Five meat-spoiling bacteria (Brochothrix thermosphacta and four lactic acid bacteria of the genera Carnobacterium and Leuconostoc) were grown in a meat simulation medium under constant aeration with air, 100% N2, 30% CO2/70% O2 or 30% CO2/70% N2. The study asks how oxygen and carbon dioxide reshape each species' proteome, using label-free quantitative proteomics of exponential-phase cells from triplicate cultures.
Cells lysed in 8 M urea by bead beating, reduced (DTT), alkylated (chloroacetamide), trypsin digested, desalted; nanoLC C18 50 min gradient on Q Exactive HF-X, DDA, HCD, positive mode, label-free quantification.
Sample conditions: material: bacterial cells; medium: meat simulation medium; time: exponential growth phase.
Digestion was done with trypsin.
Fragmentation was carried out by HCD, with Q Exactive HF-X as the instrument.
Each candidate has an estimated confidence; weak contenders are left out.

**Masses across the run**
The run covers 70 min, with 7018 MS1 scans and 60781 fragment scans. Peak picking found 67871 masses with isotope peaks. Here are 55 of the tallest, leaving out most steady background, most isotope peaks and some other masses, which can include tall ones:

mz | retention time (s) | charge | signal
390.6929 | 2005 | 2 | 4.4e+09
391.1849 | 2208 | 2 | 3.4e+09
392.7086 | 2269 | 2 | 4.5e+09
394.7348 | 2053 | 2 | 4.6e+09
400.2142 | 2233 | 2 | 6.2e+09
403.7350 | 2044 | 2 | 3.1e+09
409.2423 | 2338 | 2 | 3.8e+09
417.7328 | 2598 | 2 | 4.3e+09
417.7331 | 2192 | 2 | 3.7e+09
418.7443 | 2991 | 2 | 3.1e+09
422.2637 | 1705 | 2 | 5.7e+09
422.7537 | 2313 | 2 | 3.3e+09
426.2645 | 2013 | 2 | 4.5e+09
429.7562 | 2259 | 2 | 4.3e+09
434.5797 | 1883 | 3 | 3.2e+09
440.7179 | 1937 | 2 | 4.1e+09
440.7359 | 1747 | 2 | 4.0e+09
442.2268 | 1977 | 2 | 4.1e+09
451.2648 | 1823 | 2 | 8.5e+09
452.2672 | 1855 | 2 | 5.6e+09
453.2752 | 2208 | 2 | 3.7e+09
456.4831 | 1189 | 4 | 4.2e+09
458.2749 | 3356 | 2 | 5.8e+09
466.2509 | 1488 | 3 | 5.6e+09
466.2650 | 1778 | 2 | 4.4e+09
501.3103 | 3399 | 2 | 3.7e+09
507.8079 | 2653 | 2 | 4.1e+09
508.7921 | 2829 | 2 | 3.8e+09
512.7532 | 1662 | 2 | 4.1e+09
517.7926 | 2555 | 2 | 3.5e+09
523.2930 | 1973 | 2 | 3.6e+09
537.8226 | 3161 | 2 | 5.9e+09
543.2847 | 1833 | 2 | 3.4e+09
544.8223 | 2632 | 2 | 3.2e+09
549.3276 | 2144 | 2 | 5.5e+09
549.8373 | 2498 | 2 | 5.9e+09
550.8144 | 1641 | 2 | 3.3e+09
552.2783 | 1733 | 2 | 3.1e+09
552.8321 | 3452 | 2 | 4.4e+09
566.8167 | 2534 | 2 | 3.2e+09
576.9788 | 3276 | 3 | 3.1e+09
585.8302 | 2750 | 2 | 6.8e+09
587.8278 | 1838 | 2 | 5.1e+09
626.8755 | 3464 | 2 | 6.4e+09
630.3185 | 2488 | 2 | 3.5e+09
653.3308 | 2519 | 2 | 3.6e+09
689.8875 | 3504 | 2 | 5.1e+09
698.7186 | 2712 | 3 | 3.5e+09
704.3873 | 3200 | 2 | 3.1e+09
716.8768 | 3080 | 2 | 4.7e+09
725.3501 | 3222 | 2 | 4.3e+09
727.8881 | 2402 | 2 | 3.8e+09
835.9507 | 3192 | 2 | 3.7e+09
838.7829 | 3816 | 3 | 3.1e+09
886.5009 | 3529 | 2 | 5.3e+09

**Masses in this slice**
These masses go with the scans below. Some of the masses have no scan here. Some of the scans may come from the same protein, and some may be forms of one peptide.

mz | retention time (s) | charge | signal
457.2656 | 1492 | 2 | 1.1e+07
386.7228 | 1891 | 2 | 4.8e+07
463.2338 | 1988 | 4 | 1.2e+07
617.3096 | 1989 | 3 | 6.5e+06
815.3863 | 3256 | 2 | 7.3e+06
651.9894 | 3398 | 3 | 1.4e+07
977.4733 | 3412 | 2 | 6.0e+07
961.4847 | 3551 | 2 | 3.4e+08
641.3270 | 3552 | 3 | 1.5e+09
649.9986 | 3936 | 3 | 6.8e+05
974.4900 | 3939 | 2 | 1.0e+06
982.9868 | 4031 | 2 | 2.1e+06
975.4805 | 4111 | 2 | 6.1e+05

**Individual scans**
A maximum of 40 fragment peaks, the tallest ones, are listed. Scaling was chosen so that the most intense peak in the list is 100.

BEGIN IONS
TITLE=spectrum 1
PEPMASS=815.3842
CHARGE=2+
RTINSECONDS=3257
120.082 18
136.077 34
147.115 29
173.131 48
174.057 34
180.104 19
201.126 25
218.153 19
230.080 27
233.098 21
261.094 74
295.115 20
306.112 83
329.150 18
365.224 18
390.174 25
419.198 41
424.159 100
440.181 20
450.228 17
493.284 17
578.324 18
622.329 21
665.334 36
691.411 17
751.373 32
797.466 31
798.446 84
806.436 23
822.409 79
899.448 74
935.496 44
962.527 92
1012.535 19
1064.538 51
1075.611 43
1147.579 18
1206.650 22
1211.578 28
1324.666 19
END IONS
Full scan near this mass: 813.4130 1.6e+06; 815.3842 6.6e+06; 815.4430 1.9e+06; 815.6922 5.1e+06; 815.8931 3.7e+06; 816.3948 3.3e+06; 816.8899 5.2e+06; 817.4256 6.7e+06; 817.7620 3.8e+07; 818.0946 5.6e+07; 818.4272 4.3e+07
Proposed peptides:
1. SW(diox)LM(ox)ELAEEQFAK 90%
Source protein: Decarboxylating 6-phosphogluconate dehydrogenase (gnd, A0AB35G114)
Labelled peaks: {"120.082": "imm. F", "147.115": "y1", "201.126": "y2-NH3", "218.153": "y2", "306.112": "b2", "365.224": "y3", "390.174": "int(LM(ox)E)", "419.198": "b3", "493.284": "y4", "622.329": "y5", "751.373": "y6", "822.409": "y7", "935.496": "y8", "1064.538": "y9", "1147.579": "y10-CH4SO", "1211.578": "y10", "1324.666": "y11"}

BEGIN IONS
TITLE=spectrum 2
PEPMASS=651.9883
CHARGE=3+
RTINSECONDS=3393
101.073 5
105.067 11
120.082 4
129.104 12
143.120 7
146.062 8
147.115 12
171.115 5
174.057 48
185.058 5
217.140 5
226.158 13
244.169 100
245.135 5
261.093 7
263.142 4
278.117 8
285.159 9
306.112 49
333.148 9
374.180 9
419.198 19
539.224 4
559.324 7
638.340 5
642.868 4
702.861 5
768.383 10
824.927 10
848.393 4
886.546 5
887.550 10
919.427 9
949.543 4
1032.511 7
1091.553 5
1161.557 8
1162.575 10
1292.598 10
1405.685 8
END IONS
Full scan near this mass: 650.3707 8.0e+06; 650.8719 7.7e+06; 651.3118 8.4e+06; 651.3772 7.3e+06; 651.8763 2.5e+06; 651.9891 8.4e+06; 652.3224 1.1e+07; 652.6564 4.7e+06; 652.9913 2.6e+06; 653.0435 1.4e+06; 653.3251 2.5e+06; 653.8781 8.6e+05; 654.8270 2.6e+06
Compared with scan 1, this peptide measures about 324.19 Da heavier. Recurring here: scan 1's b2, b3 and y1.
Proposed peptides:
1. SW(diox)LMELAEEQFAKDPK 90%
Source protein: Decarboxylating 6-phosphogluconate dehydrogenase (gnd, A0AB35G114)
Labelled peaks: {"101.073": "imm. Q", "120.082": "imm. F", "129.104": "y1-H2O", "147.115": "y1", "217.140": "int(LM-CO)", "226.158": "y2-H2O", "244.169": "y2", "245.135": "int(LM)", "261.093": "int(ME)", "278.117": "a2", "306.112": "b2", "374.180": "int(LME)", "419.198": "b3", "638.340": "y11++", "702.861": "y12++", "768.383": "y13++", "824.927": "y14++", "1091.553": "y9"}

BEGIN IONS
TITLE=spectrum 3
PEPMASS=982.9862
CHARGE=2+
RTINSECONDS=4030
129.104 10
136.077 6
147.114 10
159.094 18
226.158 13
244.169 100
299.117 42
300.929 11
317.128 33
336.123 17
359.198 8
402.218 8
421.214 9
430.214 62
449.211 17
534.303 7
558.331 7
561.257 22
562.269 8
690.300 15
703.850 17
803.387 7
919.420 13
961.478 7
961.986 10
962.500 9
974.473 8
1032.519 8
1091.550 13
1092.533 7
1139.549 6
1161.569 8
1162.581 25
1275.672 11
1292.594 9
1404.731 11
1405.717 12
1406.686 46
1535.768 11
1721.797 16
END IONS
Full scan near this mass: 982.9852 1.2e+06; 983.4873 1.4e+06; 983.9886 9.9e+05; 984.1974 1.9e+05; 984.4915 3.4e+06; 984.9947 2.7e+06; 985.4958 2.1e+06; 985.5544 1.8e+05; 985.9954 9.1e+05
Against scan 2, the neutral mass is about 11.01 Da heavier. Shared peaks include that scan's y1, y2 and y9. Moved by the same mass: that scan's b2 to 317.128, b3 to 430.214.
Proposed peptides:
1. (carb)-SWLMELAEEQFAKDPK 90%
Source protein: Decarboxylating 6-phosphogluconate dehydrogenase (gnd, A0AB35G114)
Labelled peaks: {"129.104": "y1-H2O", "147.114": "y1", "159.094": "imm. W", "226.158": "y2-H2O", "244.169": "y2", "299.117": "b2-H2O", "317.128": "b2", "359.198": "y3", "402.218": "a3", "430.214": "b3", "558.331": "y5", "561.257": "b4", "690.300": "b5", "803.387": "b6", "962.500": "y8", "974.473": "precursor-NH3++", "1091.550": "y9", "1162.581": "y10", "1275.672": "y11", "1404.731": "y12", "1535.768": "y13", "1721.797": "b14"}

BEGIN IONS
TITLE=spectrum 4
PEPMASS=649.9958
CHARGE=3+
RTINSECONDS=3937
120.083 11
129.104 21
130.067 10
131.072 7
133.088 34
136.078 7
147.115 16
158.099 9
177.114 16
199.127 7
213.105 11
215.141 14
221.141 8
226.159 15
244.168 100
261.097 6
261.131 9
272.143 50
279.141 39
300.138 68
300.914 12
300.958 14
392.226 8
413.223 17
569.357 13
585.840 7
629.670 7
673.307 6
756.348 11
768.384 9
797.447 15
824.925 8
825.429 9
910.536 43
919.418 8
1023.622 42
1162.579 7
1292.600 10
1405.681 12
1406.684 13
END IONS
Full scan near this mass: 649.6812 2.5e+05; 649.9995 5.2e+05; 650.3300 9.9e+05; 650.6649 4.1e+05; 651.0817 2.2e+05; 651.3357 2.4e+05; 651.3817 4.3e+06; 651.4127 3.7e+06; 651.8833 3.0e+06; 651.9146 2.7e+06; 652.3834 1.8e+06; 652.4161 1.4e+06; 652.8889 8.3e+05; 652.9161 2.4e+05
Proposed peptides:
1. (+26)-SWLMELAEEQFAKDPK 35%
Source protein: Decarboxylating 6-phosphogluconate dehydrogenase (gnd, A0AB35G114), if the peptide is right
Labelled peaks: {"120.083": "imm. F", "129.104": "y1-H2O", "147.115": "y1", "226.159": "y2-H2O", "244.168": "y2", "272.143": "a2", "300.138": "b2", "413.223": "b3", "673.307": "b5", "768.384": "y13++", "824.925": "y14++", "825.429": "y14++ iso1", "1162.579": "y10"}

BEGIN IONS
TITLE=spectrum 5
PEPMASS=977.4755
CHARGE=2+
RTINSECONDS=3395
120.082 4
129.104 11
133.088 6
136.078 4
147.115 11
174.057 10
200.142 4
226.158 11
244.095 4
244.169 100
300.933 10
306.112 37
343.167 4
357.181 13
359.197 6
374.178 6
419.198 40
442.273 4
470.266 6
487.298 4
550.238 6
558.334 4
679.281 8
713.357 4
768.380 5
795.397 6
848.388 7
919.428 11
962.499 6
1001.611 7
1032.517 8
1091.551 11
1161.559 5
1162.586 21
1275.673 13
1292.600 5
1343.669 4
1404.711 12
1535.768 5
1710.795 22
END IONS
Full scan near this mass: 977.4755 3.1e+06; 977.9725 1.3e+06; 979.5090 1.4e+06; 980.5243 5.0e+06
The same neutral mass as scan 2, at another charge and at about the same time. Shared peaks include scan 2's b2, b3, y1, y2, y9 and y13++.
Proposed peptides:
1. SW(diox)LMELAEEQFAKDPK 90%
Source protein: Decarboxylating 6-phosphogluconate dehydrogenase (gnd, A0AB35G114)
Labelled peaks: {"120.082": "imm. F", "129.104": "y1-H2O", "147.115": "y1", "200.142": "int(AK)", "226.158": "y2-H2O", "244.169": "y2", "306.112": "b2", "359.197": "y3", "374.178": "int(LME)", "419.198": "b3", "470.266": "y4-NH3", "487.298": "y4", "550.238": "b4", "558.334": "y5", "679.281": "b5", "768.380": "y13++", "962.499": "y8", "1091.551": "y9", "1162.586": "y10", "1275.673": "y11", "1404.711": "y12", "1535.768": "y13", "1710.795": "b14"}

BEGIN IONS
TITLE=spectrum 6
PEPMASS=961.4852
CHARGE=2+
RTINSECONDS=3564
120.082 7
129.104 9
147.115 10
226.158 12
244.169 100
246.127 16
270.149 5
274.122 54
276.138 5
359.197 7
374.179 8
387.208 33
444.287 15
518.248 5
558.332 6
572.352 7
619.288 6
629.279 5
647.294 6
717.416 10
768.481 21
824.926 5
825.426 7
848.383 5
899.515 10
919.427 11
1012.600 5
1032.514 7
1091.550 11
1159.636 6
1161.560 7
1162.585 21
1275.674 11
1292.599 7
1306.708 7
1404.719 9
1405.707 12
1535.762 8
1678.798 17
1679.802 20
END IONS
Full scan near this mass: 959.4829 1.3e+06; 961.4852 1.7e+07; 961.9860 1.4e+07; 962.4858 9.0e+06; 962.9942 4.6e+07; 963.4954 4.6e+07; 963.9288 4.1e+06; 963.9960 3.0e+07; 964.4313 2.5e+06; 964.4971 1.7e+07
Relative to scan 5, this peptide measures about 31.98 Da lighter. The peaks in common include that scan's y2, y3, y5, y9, y10, y11, y12 and y13. Shifted by that mass: that scan's b3 to 387.208, b4 to 518.248, b5 to 647.294, b14 to 1678.798.
Proposed peptides:
1. SWLMELAEEQFAKDPK 99%
Source protein: Decarboxylating 6-phosphogluconate dehydrogenase (gnd, A0AB35G114)
Labelled peaks: {"120.082": "imm. F", "129.104": "y1-H2O", "147.115": "y1", "226.158": "y2-H2O", "244.169": "y2", "246.127": "a2", "274.122": "b2", "276.138": "int(QF)", "359.197": "y3", "374.179": "int(LME)", "387.208": "b3", "518.248": "b4", "558.332": "y5", "629.279": "b5-H2O", "647.294": "b5", "824.926": "y14++", "825.426": "y14++ iso1", "1091.550": "y9", "1162.585": "y10", "1275.674": "y11", "1404.719": "y12", "1535.762": "y13", "1678.798": "b14", "1679.802": "b14 iso1"}

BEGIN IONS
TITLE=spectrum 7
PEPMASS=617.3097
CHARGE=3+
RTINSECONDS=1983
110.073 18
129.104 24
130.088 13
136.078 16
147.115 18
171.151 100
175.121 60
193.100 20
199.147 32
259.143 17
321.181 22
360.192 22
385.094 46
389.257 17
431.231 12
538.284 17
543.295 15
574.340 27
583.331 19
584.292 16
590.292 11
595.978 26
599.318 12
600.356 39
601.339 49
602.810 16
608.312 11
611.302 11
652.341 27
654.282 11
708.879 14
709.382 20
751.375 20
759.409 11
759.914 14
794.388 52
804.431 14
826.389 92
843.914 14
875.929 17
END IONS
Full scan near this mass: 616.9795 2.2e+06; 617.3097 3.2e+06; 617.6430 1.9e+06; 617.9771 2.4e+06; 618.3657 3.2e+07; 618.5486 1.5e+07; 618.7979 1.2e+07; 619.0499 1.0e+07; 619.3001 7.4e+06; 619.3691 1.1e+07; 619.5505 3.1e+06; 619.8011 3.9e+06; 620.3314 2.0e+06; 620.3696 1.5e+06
Proposed peptides:
1. VVSALRN(deam)GFGGHAM(ox)DSSK 70%
Source protein: Decarboxylating 6-phosphogluconate dehydrogenase (gnd, A0AB35G114), if the peptide is right
Labelled peaks: {"110.073": "imm. H", "129.104": "y1-H2O", "130.088": "y1-NH3", "147.115": "y1", "171.151": "a2", "199.147": "b2", "321.181": "y3", "595.978": "precursor-CH4SO+++", "611.302": "precursor-H2O+++", "654.282": "y6", "794.388": "y16-CH4SO++", "826.389": "y16++", "875.929": "y17++"}

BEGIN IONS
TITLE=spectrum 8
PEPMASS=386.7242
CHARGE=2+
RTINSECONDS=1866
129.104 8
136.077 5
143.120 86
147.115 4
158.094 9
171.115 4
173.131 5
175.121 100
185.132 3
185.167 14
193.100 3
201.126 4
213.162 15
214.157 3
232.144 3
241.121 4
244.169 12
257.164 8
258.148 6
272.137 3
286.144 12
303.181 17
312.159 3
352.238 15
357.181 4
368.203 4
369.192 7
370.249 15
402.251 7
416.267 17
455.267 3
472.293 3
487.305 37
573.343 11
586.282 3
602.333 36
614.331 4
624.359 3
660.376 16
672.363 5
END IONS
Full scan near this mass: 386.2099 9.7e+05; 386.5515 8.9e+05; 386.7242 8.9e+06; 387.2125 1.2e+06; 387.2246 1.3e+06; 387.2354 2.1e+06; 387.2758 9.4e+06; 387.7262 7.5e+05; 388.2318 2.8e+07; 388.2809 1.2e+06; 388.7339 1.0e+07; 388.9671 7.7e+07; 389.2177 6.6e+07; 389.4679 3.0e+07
Proposed peptides:
1. (cam)-LDAIAGR 85%
Source protein: Decarboxylating 6-phosphogluconate dehydrogenase (gnd, A0AB35G114)
Labelled peaks: {"143.120": "a1", "158.094": "y1-NH3", "171.115": "b1", "175.121": "y1", "185.132": "int(AI)", "232.144": "y2", "258.148": "a2", "286.144": "b2", "303.181": "y3", "357.181": "b3", "416.267": "y4", "487.305": "y5", "602.333": "y6"}

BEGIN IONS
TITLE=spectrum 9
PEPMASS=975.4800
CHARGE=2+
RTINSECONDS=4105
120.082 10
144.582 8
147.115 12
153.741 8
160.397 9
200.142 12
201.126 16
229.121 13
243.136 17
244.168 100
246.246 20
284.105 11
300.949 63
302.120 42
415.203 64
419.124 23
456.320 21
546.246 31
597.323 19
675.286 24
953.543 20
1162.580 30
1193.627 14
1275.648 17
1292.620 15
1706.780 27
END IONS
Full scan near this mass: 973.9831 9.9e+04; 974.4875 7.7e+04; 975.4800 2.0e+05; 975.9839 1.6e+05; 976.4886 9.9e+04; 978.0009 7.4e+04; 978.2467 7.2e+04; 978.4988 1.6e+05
Proposed peptides:
1. (fo)-SWLMELAEEQFAKDPK 30%
2. S(fo)WLMELAEEQFAKDPK 10%
Positional isomers that this scan does not fully resolve.
Source protein: Decarboxylating 6-phosphogluconate dehydrogenase (gnd, A0AB35G114), if the peptide is right
Labelled peaks (top candidate): {"120.082": "imm. F", "147.115": "y1", "200.142": "int(AK)", "243.136": "int(EL)", "244.168": "y2", "284.105": "b2-H2O", "302.120": "b2", "415.203": "b3", "546.246": "b4", "675.286": "b5", "1162.580": "y10", "1275.648": "y11", "1706.780": "b14"}

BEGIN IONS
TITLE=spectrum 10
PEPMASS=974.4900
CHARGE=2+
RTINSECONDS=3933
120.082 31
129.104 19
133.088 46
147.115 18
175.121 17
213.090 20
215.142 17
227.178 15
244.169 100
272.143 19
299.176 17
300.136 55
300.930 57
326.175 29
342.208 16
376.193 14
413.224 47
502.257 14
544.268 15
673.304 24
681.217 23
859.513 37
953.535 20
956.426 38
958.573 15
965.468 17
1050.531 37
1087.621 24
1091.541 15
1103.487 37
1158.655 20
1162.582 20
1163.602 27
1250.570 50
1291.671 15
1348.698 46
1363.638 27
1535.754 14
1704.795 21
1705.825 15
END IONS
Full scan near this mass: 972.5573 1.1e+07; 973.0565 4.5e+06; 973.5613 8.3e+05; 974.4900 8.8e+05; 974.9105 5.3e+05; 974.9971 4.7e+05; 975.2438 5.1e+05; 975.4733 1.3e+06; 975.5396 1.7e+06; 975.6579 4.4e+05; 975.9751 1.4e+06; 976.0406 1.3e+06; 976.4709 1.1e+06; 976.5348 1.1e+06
Relative to scan 6, the neutral mass is about 26.01 Da heavier. Recurring here: scan 6's y1, y2, y9, y10 and y13. Moved by the same mass: that scan's b2 to 300.136, b3 to 413.224, b4 to 544.268, b5 to 673.304, b14 to 1704.795.
Proposed peptides:
1. (+26)-SWLMELAEEQFAKDPK 70%
Source protein: Decarboxylating 6-phosphogluconate dehydrogenase (gnd, A0AB35G114), if the peptide is right
Labelled peaks: {"120.082": "imm. F", "129.104": "y1-H2O", "147.115": "y1", "244.169": "y2", "272.143": "a2", "300.136": "b2", "413.224": "b3", "544.268": "b4", "673.304": "b5", "965.468": "precursor-H2O++", "1091.541": "y9", "1162.582": "y10", "1535.754": "y13", "1704.795": "b14"}

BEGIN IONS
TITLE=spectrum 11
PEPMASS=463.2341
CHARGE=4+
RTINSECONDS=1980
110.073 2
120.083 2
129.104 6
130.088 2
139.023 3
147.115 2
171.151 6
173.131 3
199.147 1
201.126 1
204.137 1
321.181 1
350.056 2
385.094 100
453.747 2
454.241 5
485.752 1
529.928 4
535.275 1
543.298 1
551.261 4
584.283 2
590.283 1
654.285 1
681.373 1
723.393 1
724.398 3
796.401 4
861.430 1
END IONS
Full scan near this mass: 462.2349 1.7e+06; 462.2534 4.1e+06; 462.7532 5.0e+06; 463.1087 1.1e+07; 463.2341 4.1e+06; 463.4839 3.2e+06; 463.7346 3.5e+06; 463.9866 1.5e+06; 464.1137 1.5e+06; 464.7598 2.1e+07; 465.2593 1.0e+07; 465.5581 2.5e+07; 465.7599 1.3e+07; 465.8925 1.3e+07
Proposed peptides:
1. VVSALRN(deam)GFGGHAM(ox)DSSK 65%
Source protein: Decarboxylating 6-phosphogluconate dehydrogenase (gnd, A0AB35G114), if the peptide is right
Labelled peaks: {"110.073": "imm. H", "120.083": "imm. F", "129.104": "y1-H2O", "130.088": "y1-NH3", "147.115": "y1", "171.151": "a2", "199.147": "b2", "321.181": "y3", "551.261": "y16+++", "584.283": "y17+++", "590.283": "y6-CH4SO", "654.285": "y6"}

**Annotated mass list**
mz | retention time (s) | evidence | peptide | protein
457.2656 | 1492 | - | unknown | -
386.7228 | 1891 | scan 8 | (cam)-LDAIAGR | gnd
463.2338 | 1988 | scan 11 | VVSALRN(deam)GFGGHAM(ox)DSSK (uncertain) | gnd, if the peptide is right
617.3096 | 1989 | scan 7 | VVSALRN(deam)GFGGHAM(ox)DSSK (uncertain) | gnd, if the peptide is right
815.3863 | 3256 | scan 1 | SW(diox)LM(ox)ELAEEQFAK | gnd
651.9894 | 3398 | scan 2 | SW(diox)LMELAEEQFAKDPK | gnd
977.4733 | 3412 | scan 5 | SW(diox)LMELAEEQFAKDPK | gnd
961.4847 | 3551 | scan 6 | SWLMELAEEQFAKDPK | gnd
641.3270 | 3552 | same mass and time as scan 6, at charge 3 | SWLMELAEEQFAKDPK | gnd
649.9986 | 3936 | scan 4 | (+26)-SWLMELAEEQFAKDPK (only a guess) | gnd, if the peptide is right
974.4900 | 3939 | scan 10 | (+26)-SWLMELAEEQFAKDPK (uncertain) | gnd, if the peptide is right
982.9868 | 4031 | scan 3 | (carb)-SWLMELAEEQFAKDPK | gnd
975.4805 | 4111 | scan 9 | (fo)-SWLMELAEEQFAKDPK (only a guess) | gnd, if the peptide is right

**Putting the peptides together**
- Scans 1, 2, 3, 5, 6 and 8: 3 peptides of Decarboxylating 6-phosphogluconate dehydrogenase (gnd, A0AB35G114). These scans cover residues 219-241 of its 302 residues. Scans 4, 7, 9, 10 and 11 may belong here too.